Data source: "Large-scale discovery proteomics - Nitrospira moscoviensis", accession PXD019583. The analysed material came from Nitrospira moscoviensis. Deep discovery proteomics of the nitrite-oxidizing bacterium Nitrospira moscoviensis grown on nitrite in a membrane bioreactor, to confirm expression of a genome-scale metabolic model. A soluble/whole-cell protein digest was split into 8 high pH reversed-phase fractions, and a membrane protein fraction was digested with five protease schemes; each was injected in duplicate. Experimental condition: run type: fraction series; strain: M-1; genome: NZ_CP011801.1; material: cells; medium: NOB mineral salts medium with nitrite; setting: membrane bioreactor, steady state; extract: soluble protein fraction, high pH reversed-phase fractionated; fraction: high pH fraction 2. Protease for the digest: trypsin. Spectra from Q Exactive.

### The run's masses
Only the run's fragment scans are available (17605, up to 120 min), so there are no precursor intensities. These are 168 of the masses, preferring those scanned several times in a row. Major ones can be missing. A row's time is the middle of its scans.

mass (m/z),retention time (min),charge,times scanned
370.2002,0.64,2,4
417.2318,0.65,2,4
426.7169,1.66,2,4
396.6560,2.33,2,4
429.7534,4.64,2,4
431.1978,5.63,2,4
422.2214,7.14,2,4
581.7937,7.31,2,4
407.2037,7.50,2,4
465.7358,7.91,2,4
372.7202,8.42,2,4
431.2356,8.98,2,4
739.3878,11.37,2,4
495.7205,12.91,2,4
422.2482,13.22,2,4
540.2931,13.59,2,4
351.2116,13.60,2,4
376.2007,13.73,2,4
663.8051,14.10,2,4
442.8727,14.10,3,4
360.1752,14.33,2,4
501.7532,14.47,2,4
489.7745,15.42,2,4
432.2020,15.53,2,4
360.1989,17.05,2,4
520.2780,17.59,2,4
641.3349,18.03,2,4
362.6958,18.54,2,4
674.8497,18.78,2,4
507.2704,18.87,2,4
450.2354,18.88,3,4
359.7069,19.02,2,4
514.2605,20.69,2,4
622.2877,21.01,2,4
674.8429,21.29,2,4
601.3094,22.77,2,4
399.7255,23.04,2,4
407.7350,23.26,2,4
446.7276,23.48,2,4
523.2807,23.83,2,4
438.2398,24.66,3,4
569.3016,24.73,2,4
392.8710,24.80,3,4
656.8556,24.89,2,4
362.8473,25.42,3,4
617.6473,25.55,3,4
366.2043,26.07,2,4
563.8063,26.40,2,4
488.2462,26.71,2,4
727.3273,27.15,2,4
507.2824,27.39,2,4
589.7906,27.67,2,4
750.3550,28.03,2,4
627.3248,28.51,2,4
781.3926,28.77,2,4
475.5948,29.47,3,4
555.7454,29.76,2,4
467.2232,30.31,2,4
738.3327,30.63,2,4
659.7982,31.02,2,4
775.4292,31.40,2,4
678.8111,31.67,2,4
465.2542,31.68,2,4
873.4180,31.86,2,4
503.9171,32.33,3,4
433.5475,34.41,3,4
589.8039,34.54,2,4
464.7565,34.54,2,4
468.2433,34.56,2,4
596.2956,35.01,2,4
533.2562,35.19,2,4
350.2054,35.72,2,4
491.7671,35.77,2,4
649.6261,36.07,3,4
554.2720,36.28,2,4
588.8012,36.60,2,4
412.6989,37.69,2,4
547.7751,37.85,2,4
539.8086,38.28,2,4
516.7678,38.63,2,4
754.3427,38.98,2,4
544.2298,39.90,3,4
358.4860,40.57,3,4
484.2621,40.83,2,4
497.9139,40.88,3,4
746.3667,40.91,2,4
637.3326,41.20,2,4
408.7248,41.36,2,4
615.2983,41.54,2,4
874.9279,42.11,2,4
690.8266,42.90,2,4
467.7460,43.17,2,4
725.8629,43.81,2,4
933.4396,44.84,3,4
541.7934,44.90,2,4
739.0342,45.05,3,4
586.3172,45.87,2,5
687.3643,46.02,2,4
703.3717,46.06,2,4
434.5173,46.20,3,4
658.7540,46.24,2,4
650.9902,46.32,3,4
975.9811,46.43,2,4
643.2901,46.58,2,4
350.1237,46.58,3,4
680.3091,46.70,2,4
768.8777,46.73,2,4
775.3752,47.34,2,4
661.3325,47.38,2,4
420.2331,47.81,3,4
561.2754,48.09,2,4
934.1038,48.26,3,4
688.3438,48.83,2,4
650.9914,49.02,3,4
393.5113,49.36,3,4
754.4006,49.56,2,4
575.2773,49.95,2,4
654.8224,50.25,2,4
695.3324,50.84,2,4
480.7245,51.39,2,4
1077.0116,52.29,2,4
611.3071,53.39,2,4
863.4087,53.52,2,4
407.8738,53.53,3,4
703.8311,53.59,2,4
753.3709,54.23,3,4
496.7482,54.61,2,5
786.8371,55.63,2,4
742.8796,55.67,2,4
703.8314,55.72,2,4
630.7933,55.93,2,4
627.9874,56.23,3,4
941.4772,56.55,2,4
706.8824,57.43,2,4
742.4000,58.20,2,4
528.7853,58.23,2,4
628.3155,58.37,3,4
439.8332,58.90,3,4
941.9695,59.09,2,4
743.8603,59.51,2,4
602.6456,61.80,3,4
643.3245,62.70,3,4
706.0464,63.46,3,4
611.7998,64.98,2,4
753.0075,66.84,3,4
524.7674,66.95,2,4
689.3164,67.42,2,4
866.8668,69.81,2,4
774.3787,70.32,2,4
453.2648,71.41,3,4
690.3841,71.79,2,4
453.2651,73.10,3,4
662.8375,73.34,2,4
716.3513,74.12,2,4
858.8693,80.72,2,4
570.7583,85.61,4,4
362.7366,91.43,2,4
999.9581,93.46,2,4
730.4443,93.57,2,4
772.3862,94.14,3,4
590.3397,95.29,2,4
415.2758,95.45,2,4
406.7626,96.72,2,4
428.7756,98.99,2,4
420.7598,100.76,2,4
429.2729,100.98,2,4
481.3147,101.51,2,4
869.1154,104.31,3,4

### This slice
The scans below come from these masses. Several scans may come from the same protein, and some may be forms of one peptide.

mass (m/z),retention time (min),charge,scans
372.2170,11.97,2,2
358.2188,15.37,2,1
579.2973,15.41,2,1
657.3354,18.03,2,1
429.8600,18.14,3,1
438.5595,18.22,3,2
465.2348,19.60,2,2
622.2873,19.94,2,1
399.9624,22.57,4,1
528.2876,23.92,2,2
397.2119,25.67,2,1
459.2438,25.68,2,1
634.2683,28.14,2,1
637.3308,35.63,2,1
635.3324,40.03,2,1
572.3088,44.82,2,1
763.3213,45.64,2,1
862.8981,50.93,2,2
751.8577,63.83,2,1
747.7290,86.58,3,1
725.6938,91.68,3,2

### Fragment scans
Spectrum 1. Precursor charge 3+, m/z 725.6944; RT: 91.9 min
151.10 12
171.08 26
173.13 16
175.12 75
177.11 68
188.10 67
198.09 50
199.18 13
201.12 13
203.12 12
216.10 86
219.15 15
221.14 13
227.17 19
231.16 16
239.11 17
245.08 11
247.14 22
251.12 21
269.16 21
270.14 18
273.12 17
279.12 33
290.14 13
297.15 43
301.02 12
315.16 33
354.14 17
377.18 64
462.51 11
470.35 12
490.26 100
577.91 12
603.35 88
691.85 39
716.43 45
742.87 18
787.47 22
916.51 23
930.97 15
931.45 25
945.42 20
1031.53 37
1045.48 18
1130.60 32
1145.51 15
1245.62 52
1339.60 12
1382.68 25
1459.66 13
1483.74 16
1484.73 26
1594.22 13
Labelled peaks:
TV-CO internal	173.13
y1	175.12
a2	188.10
b2-H2O	198.09
IL-CO internal	199.18
TV internal	201.12
b2	216.10
VF-CO internal	219.15
IL internal	227.17
TH internal	239.11
DE internal	245.08
VF internal	247.14
FM-CO internal	251.12
y2-NH3	273.12
FM internal	279.12
y2	290.14
b3-H2O	297.15
b3	315.16
THD internal	354.14
y3	377.18
y4	490.26
y5	603.35
y12^2	691.85
y6	716.43
y7	787.47
y8	916.51
y16^2	930.97
y9	1031.53
b9	1045.48
y10	1130.60
y11	1245.62
y12	1382.68
b13	1459.66
y13	1483.74
y13 13C	1484.73
Call: NTVFMVTHDVDEAILLSDR
Match confidence: 99%
Protein: ABC transporter, ATP-binding protein NrtD (NITMOv2_1273, A0A0K2G9Q5)

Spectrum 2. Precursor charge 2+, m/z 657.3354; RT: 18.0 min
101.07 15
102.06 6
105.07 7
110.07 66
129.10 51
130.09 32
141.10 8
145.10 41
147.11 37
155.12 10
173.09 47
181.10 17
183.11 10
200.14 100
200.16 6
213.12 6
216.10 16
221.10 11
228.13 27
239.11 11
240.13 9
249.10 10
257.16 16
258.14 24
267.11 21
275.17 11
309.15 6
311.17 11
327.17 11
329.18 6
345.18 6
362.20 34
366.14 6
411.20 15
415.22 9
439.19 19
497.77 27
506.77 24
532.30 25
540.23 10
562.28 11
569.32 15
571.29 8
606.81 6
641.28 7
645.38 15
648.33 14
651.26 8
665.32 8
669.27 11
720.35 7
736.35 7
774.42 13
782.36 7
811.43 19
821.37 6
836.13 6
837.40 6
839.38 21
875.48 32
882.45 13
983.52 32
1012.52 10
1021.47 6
Labelled peaks:
immonium Q	101.07
immonium E	102.06
immonium H	110.07
y1-H2O	129.10
y1-NH3	130.09
a2	145.10
y1	147.11
b2	173.09
SQ internal	216.10
HT-H2O internal	221.10
HT internal	239.11
EH-H2O internal	249.10
y2-H2O	257.16
y2-NH3	258.14
EH internal	267.11
y2	275.17
LSQ-H2O internal	311.17
LSQ internal	329.18
y3-NH3	345.18
y3	362.20
b8-H2O^2	411.20
b4	439.19
y9-H2O^2	497.77
y9^2	506.77
y5	532.30
b5	540.23
y10-H2O^2	562.28
y10^2	571.29
y11^2	606.81
y6	645.38
p-H2O^2	648.33
b6-H2O	651.26
b6	669.27
y7	774.42
b7	782.36
b8-H2O	821.37
b8	839.38
y8	875.48
y9	1012.52
b10-H2O	1021.47
Call: TAEHTELGLSQK
Match confidence: 99%
Protein: IPT/TIG domain-containing protein (NITMOv2_2480, A0A0K2GD69)

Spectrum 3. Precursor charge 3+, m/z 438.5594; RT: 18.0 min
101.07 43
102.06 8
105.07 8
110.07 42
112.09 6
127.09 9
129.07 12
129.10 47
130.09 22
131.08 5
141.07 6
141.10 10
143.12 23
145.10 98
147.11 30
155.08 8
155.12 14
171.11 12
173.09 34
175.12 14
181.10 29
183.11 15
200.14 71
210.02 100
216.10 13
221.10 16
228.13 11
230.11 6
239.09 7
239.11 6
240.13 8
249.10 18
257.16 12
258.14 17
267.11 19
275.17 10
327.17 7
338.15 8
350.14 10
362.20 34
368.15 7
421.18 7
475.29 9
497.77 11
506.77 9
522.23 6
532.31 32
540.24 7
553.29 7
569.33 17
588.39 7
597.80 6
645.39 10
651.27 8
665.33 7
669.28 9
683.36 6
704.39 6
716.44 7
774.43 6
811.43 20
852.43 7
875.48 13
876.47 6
The same neutral mass as scan 2, at another charge and at about the same time. The peaks in common include scan 2's y1, y2, y3, y5, y6, y7, y8 and y9^2.
Labelled peaks:
immonium Q	101.07
immonium E	102.06
immonium H	110.07
y1-H2O	129.10
y1-NH3	130.09
a2	145.10
y1	147.11
b2-H2O	155.08
b2	173.09
y2-H2O	257.16
y2-NH3	258.14
y2	275.17
AEH internal	338.15
EHT-H2O internal	350.14
y3	362.20
EHT internal	368.15
b4-H2O	421.18
y4	475.29
y9-H2O^2	497.77
y9^2	506.77
b5-H2O	522.23
y5	532.31
b5	540.24
y11-H2O^2	597.80
y6	645.39
b6-H2O	651.27
b6	669.28
y7	774.43
y8	875.48
Call: TAEHTELGLSQK
Match confidence: 99%
Protein: IPT/TIG domain-containing protein (NITMOv2_2480, A0A0K2GD69)

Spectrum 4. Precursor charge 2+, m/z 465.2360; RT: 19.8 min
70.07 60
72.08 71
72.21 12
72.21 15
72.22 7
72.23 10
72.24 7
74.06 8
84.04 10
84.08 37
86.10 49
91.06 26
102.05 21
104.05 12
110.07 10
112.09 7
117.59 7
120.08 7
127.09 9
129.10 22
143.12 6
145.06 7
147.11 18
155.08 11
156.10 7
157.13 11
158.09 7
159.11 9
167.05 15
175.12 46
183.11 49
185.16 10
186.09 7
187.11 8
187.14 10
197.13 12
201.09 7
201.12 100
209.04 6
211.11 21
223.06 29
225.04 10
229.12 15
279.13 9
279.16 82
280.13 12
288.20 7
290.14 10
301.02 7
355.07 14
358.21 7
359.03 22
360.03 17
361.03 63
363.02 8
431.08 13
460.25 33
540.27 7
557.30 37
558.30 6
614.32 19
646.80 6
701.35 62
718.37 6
Labelled peaks:
immonium P	70.07
immonium V	72.08
immonium E-H2O	84.04
immonium L/I	86.10
a1	102.05
immonium R-NH3	112.09
GP-CO internal	127.09
SG internal	145.06
GP internal	155.08
y1-NH3	158.09
VS-CO internal	159.11
y1	175.12
VS internal	187.11
a2	201.12
b2-H2O	211.11
b2	229.12
y5^2	279.16
y2	290.14
y4	460.25
y5-NH3	540.27
y5	557.30
y7	701.35
Call: EVSGPGLDR
Match confidence: 99%
Protein: ABC transporter, ATP-binding protein NrtD (NITMOv2_1273, A0A0K2G9Q5)

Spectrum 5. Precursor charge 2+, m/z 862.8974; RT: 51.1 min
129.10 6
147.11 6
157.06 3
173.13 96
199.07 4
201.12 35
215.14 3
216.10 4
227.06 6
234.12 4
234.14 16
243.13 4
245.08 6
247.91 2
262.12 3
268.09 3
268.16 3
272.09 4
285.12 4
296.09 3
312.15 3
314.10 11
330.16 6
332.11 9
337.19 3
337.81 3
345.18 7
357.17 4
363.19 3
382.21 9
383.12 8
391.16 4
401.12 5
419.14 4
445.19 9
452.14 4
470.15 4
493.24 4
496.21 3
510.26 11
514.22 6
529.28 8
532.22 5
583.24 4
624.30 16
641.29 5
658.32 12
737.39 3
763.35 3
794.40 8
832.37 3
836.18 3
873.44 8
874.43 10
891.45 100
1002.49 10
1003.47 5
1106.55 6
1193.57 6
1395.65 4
Labelled peaks:
y1-H2O	129.10
y1	147.11
a2	173.13
b2	201.12
IE-CO internal	215.14
SQ internal	216.10
ED-H2O internal	227.06
NF-CO internal	234.12
y2	234.14
IE internal	243.13
ED internal	245.08
NF internal	262.12
PGL internal	268.16
b3-H2O	312.15
EDS-H2O internal	314.10
b3	330.16
EDS internal	332.11
y3-H2O	345.18
y3	363.19
PGLN internal	382.21
NFE internal	391.16
EDSS internal	419.14
b4	445.19
y4-NH3	493.24
y4	510.26
b5-H2O	514.22
PGLNF internal	529.28
b5	532.22
y5	624.30
PGLNFE internal	658.32
y6	737.39
y7	794.40
y8-H2O	873.44
y8-NH3	874.43
y8	891.45
y9-NH3	1002.49
y10	1106.55
y11	1193.57
y13	1395.65
Call: SIEDSSSQPGLNFESK
Match confidence: 99%
Protein: Porin (NITMOv2_3414, A0A0K2GFS7)

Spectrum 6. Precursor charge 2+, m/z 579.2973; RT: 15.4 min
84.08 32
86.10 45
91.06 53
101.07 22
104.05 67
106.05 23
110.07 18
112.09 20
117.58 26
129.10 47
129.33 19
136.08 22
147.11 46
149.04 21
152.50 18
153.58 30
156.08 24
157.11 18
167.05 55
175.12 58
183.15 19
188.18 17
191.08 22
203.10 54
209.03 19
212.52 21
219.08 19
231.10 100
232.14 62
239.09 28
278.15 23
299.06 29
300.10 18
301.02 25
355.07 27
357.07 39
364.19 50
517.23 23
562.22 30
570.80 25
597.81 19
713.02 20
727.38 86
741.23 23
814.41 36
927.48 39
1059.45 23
Labelled peaks:
immonium L/I	86.10
immonium Q	101.07
immonium R-NH3	112.09
y1-H2O	157.11
y1	175.12
a2	203.10
b2	231.10
y6^2	364.19
y6	727.38
y7	814.41
Call: TELSPAQQQR
Match confidence: 90%
Protein: Heme chaperone HemW (NITMOv2_2381, A0A0K2GCV7)

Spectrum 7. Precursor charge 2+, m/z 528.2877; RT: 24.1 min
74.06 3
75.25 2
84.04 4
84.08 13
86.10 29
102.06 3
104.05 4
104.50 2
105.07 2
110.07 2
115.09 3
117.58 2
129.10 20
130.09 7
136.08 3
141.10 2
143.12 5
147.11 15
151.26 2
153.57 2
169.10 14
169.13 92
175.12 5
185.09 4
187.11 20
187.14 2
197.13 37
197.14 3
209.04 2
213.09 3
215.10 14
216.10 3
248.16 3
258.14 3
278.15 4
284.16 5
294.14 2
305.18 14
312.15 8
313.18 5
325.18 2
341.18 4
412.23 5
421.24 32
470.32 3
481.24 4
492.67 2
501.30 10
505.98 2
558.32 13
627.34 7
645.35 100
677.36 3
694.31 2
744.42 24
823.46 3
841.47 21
Labelled peaks:
immonium T	74.06
immonium K-NH3	84.08
y1-H2O	129.10
y1-NH3	130.09
y1	147.11
PV-CO internal	169.13
DP-CO internal	185.09
a2	187.11
PV internal	197.13
DP internal	213.09
b2	215.10
y2	248.16
VGT internal	258.14
a3	284.16
b3-H2O	294.14
y3	305.18
b3	312.15
PVSG internal	341.18
y9-H2O^2	412.23
y9^2	421.24
y5	501.30
y6	558.32
y7-H2O	627.34
y7	645.35
y8	744.42
y9-H2O	823.46
y9	841.47
Call: VDPVSGPVGTK
Match confidence: 99%
Protein: IPT/TIG domain-containing protein (NITMOv2_2480, A0A0K2GD69)

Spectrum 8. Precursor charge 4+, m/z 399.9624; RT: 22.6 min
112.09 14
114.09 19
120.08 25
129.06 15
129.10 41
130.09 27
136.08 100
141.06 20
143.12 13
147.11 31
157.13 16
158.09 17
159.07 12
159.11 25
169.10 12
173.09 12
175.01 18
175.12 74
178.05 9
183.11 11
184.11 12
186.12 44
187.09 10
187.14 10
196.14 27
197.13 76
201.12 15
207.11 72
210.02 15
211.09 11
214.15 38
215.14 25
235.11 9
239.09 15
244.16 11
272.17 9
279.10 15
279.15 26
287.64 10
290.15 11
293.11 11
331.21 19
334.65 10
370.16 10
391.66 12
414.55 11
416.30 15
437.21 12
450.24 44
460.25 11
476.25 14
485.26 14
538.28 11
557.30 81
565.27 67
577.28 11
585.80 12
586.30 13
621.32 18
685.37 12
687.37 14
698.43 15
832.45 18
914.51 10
Labelled peaks:
immonium R-NH3	112.09
y1-H2O	129.10
y1-NH3	130.09
y1	147.11
a2	215.14
y11^3	414.55
y3	416.30
y8-H2O^2	476.25
y8^2	485.26
y10-NH3^2	577.28
y10^2	585.80
y10^2 13C	586.30
y11^2	621.32
y7	832.45
Call: ELIASNHSAEEIRK
Match confidence: 90%
Protein: Amidophosphoribosyltransferase (purF, A0A0K2GAX0)

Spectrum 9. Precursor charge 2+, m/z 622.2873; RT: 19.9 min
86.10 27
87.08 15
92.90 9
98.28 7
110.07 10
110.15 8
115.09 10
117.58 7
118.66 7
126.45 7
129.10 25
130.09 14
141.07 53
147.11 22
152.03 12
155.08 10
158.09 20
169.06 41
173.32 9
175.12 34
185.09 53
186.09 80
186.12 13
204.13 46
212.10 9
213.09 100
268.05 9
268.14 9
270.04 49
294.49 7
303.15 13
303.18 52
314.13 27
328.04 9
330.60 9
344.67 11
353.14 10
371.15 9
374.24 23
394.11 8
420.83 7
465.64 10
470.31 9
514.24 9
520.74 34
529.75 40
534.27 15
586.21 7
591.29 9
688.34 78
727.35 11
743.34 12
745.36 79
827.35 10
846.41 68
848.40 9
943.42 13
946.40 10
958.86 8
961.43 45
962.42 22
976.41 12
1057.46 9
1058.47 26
Labelled peaks: nothing assigned
Call: no peptide assigned

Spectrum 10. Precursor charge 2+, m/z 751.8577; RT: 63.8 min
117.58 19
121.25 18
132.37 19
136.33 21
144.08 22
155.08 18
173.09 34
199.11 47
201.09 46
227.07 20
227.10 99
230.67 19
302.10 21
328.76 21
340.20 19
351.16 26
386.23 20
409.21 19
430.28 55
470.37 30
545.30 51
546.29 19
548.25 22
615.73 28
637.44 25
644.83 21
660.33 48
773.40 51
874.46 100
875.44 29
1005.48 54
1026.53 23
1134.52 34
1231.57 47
Labelled peaks:
a2	173.09
b2	201.09
DDA internal	302.10
b4-H2O	351.16
y4	430.28
y5	545.30
y6	660.33
y7	773.40
y8	874.46
y9	1005.48
y10	1134.52
y11	1231.57
Call: EAAPEMTIDDALAR
Match confidence: 99%
Protein: Polynucleotide adenylyltransferase region (NITMOv2_3747, A0A0K2GGP4)

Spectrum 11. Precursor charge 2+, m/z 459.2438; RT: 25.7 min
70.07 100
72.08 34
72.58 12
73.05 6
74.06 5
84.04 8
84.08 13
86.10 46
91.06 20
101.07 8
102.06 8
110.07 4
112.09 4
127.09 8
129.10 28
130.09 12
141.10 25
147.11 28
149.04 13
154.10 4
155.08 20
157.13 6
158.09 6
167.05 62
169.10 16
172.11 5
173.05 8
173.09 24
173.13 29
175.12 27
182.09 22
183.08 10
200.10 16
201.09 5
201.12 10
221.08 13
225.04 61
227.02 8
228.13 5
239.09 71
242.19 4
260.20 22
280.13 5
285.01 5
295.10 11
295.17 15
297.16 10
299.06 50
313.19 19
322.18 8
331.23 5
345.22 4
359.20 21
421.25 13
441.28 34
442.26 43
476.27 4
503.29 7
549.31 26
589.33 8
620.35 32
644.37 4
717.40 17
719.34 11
Labelled peaks:
immonium P	70.07
immonium V	72.08
immonium E-H2O	84.04
immonium Q	101.07
a1	102.06
immonium R-NH3	112.09
y1-NH3	158.09
a2	173.09
y1	175.12
b2-H2O	183.08
b2	201.09
b3-H2O	280.13
PAQ internal	297.16
y2	322.18
y6^2	359.20
y3	421.25
y4	549.31
y5	620.35
y6	717.40
Call: EAPAQVFR
Match confidence: 99%
Protein: Glucose-6-phosphate 1-dehydrogenase (zwf2, A0A0K2GC32)

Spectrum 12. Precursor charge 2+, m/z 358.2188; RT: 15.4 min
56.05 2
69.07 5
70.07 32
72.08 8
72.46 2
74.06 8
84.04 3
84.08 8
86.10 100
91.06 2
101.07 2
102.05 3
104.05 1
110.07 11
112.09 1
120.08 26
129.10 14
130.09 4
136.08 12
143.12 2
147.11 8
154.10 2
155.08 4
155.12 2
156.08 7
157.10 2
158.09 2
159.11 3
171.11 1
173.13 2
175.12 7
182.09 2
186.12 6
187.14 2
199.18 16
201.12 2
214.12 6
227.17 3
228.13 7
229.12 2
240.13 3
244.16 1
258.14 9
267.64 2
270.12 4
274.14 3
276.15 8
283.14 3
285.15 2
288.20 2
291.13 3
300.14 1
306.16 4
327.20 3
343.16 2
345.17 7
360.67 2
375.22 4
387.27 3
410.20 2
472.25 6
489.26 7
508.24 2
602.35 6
Labelled peaks:
immonium V	72.08
immonium E-H2O	84.04
immonium K-NH3	84.08
immonium L/I	86.10
immonium E	102.05
y1-H2O	129.10
y1-NH3	130.09
a2	143.12
y1	147.11
b2	171.11
b3	228.13
y2-H2O	258.14
y2	276.15
b4	327.20
Call: AVGVLEK
Match confidence: 95%
Protein: OsmC family protein (NITMOv2_0455, A0A0K2G7D7)

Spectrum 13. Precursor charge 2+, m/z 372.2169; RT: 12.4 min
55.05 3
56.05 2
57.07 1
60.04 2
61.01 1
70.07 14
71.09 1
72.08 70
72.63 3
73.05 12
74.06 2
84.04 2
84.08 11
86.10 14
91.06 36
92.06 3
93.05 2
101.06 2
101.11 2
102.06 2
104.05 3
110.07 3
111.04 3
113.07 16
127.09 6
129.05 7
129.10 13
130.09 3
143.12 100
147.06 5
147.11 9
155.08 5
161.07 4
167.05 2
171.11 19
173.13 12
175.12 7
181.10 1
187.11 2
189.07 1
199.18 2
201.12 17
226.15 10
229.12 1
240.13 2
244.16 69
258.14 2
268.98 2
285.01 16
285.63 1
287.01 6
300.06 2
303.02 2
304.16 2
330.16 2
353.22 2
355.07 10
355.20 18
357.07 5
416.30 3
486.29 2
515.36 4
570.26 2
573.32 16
Labelled peaks:
immonium S	60.04
immonium P	70.07
immonium V	72.08
immonium E-H2O	84.04
immonium K-NH3	84.08
immonium L/I	86.10
immonium K	101.11
immonium E	102.06
y1-H2O	129.10
y1-NH3	130.09
a2	143.12
y1	147.11
b2	171.11
SI-CO internal	173.13
VS internal	187.11
SI internal	201.12
y2-H2O	226.15
b3-H2O	240.13
y2	244.16
b3	258.14
SIE internal	330.16
b4-H2O	353.22
y3-H2O	355.20
y4	486.29
y5	573.32
Call: AVSIEPK
Match confidence: 95%
Protein: ABC transporter, ATP-binding protein NrtD (NITMOv2_1273, A0A0K2G9Q5)

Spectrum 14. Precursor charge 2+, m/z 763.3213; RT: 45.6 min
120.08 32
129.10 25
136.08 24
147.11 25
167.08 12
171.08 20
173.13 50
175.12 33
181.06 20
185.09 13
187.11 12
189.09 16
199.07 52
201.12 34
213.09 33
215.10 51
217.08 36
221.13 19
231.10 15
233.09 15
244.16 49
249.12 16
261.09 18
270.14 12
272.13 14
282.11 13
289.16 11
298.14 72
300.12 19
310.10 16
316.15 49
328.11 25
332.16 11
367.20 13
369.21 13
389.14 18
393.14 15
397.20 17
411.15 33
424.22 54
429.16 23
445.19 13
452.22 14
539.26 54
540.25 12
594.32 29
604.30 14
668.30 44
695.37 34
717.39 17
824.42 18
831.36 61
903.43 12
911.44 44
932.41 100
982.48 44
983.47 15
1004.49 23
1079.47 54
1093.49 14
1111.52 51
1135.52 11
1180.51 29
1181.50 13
Labelled peaks:
immonium F	120.08
immonium Y	136.08
y1	175.12
a2	189.09
b2-H2O	199.07
b2	217.08
y2-NH3	272.13
y2	289.16
b3-H2O	328.11
b4-H2O	429.16
y3	452.22
y4	539.26
y5	668.30
y6	831.36
y7	932.41
y8	1079.47
y9	1180.51
Call: ESETFTYESYNR
Match confidence: 99%
Protein: OsmC family protein (NITMOv2_0455, A0A0K2G7D7)
Looks chimeric with: VDTVEASETGIGGYK [z=2] - y1 147.11, b2 215.10, b3 316.15, y3 367.20, y4 424.22, y6 594.32, y7 695.37, y8 824.42, y9 911.44, y10 982.48, y11 1111.52

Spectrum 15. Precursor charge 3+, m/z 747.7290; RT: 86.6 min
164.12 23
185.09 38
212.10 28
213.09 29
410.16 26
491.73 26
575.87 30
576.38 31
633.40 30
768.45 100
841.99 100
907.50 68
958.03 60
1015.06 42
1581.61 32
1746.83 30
Labelled peaks:
a2	185.09
PN internal	212.10
b2	213.09
b4-H2O	410.16
y11^2	575.87
y12^2	633.40
y15^2	768.45
y16^2	841.99
y17^2	907.50
y18^2	958.03
y19^2	1015.06
Call: DPNTMFGVNDVLVGGVVVRPR
Match confidence: 90%
Protein: IPT/TIG domain-containing protein (NITMOv2_2480, A0A0K2GD69)

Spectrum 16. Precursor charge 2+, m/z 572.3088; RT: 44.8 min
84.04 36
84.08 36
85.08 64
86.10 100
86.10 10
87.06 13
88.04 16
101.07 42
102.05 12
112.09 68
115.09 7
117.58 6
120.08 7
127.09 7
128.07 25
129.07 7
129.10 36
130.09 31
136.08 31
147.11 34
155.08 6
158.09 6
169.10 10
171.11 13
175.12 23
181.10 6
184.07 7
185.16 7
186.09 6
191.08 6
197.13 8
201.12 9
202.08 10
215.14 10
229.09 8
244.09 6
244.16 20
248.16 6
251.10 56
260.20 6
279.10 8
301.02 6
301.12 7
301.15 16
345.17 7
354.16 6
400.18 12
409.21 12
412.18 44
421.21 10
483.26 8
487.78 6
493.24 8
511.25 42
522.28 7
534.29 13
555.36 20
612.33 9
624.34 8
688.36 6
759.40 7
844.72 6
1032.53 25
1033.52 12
Labelled peaks: nothing assigned
Call: no peptide assigned

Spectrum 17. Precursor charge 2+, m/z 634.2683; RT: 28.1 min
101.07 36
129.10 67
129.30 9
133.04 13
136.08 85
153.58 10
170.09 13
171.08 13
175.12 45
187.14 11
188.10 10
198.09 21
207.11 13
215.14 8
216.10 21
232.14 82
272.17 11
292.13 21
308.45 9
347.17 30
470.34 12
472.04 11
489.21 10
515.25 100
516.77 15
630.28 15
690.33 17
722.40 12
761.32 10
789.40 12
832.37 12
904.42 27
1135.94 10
Labelled peaks:
a1	101.07
immonium Y	136.08
y1	175.12
a2	188.10
b2-H2O	198.09
b2	216.10
y2	232.14
YQ internal	292.13
y3	347.17
y5	515.25
y6	630.28
y7	761.32
Call: QSYQMDPAN[+0.9840]GR
Match confidence: 99%
Protein: Delta-aminolevulinic acid dehydratase (hemB, A0A0K2GB49)

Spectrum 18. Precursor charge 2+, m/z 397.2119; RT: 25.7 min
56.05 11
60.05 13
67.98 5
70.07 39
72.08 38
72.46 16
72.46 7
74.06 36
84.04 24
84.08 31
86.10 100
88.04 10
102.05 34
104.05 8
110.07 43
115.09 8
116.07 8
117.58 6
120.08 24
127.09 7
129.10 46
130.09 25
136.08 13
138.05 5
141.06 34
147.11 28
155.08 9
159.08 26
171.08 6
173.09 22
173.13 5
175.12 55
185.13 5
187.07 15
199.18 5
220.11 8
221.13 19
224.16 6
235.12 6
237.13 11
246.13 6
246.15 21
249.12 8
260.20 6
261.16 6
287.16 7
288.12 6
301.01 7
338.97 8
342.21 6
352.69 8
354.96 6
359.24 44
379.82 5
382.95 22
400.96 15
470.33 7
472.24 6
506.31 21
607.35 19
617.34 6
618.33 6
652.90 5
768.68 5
Labelled peaks:
immonium T	74.06
immonium L/I	86.10
immonium D	88.04
immonium F	120.08
a2	159.08
y1	175.12
b2	187.07
y2	246.15
b3	288.12
y3-NH3	342.21
y6-H2O^2	352.69
y3	359.24
y4	506.31
y5	607.35
Call: ADTFLAR
Match confidence: 99%
Protein: Amidophosphoribosyltransferase (purF, A0A0K2GAX0)

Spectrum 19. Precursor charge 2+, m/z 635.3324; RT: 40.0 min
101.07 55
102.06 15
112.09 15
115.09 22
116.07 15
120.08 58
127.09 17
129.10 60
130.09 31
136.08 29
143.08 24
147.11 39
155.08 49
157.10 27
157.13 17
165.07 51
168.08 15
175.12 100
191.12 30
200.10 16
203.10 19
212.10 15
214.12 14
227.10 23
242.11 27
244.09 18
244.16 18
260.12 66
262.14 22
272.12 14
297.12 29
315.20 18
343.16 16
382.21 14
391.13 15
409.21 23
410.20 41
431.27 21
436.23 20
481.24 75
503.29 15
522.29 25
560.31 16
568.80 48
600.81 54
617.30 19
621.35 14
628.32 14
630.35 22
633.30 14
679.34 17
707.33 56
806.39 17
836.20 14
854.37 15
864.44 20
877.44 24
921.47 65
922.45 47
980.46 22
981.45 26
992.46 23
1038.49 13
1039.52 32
Labelled peaks: nothing assigned
Call: unidentified

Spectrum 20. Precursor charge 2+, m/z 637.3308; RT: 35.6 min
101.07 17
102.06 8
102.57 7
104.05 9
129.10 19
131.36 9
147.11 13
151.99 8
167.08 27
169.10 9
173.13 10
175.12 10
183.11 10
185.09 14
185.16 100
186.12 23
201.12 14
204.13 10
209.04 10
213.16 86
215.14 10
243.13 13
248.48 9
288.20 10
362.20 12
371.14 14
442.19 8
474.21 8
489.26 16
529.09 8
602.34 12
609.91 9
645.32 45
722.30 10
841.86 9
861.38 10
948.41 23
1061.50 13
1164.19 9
Labelled peaks:
y1-H2O	129.10
y1	147.11
LS-CO internal	173.13
LS-H2O internal	183.11
a2	185.16
y2-H2O	186.12
LS internal	201.12
y2	204.13
b2	213.16
y4	362.20
PDASA internal	442.19
y7	645.32
y9	861.38
y10	948.41
y11	1061.50
Call: VLLSTDPDASAGK
Match confidence: 99%
Protein: Putative alpha-glucosidase (aglA, A0A0K2GHC2)

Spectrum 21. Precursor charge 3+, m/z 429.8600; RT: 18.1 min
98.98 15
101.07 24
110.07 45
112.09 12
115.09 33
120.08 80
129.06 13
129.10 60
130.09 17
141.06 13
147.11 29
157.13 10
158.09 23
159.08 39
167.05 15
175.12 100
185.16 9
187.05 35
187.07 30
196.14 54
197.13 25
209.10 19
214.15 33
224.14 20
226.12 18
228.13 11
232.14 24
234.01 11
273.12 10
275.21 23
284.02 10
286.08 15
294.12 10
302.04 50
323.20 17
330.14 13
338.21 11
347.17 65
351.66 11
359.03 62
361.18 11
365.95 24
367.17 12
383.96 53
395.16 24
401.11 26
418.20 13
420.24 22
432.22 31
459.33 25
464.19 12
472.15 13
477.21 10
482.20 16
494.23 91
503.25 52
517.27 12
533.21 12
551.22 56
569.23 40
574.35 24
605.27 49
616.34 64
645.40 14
Labelled peaks:
immonium Q	101.07
immonium H	110.07
immonium R-NH3	112.09
immonium F	120.08
y1-NH3	158.09
a2	159.08
y1	175.12
b2	187.07
y2-NH3	273.12
y3-NH3	330.14
y3	347.17
y6-NH3^2	351.66
a4	367.17
b4	395.16
b5-H2O	464.19
y4-NH3	477.21
b5	482.20
y4	494.23
b6-H2O	551.22
b6	569.23
y5-NH3	605.27
Call: DAAHSSPQFGDR
Match confidence: 99%
Protein: Delta-aminolevulinic acid dehydratase (hemB, A0A0K2GB49)

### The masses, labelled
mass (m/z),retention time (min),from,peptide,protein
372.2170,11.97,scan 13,AVSIEPK,"ABC transporter, ATP-binding protein NrtD (A0A0K2G9Q5)"
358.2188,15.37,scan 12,AVGVLEK,OsmC family protein (A0A0K2G7D7)
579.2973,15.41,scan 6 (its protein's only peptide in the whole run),TELSPAQQQR,Heme chaperone HemW (A0A0K2GCV7) (rests on one peptide)
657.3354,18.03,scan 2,TAEHTELGLSQK,IPT/TIG domain-containing protein (A0A0K2GD69)
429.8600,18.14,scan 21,DAAHSSPQFGDR,hemB
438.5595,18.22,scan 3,TAEHTELGLSQK,IPT/TIG domain-containing protein (A0A0K2GD69)
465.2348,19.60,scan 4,EVSGPGLDR,"ABC transporter, ATP-binding protein NrtD (A0A0K2G9Q5)"
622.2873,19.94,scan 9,unlabelled,-
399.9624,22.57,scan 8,ELIASNHSAEEIRK,purF
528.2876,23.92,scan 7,VDPVSGPVGTK,IPT/TIG domain-containing protein (A0A0K2GD69)
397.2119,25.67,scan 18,ADTFLAR,purF
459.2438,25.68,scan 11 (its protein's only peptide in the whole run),EAPAQVFR,zwf2 (rests on one peptide)
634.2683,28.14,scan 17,QSYQMDPAN[+0.9840]GR,hemB
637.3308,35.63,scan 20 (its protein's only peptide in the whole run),VLLSTDPDASAGK,aglA (rests on one peptide)
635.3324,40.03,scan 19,unlabelled,-
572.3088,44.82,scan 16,unlabelled,-
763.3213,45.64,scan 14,ESETFTYESYNR,OsmC family protein (A0A0K2G7D7)
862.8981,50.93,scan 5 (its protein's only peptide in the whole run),SIEDSSSQPGLNFESK,Porin (A0A0K2GFS7) (rests on one peptide)
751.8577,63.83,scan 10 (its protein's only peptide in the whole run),EAAPEMTIDDALAR,Polynucleotide adenylyltransferase region (A0A0K2GGP4) (rests on one peptide)
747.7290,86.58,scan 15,DPNTMFGVNDVLVGGVVVRPR,IPT/TIG domain-containing protein (A0A0K2GD69)
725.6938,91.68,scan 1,NTVFMVTHDVDEAILLSDR,"ABC transporter, ATP-binding protein NrtD (A0A0K2G9Q5)"

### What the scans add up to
- Scans 1, 4 and 13: 3 peptides of ABC transporter, ATP-binding protein NrtD (NITMOv2_1273, A0A0K2G9Q5). These scans cover residues 72-80, 152-158 and 190-208 of its 280 residues.
- Scans 2, 3, 7 and 15: 3 peptides of IPT/TIG domain-containing protein (NITMOv2_2480, A0A0K2GD69). These scans cover residues 139-159, 216-226 and 432-443 of its 568 residues.
- Scans 8 and 18: 2 peptides of Amidophosphoribosyltransferase (purF, A0A0K2GAX0). These scans cover residues 155-161 and 409-422 of its 476 residues.
- Scans 12 and 14: 2 peptides of OsmC family protein (NITMOv2_0455, A0A0K2G7D7). These scans cover residues 13-24 and 87-93 of its 148 residues.
- Scans 17 and 21: 2 peptides of Delta-aminolevulinic acid dehydratase (hemB, A0A0K2GB49). These scans cover residues 206-228 of its 323 residues.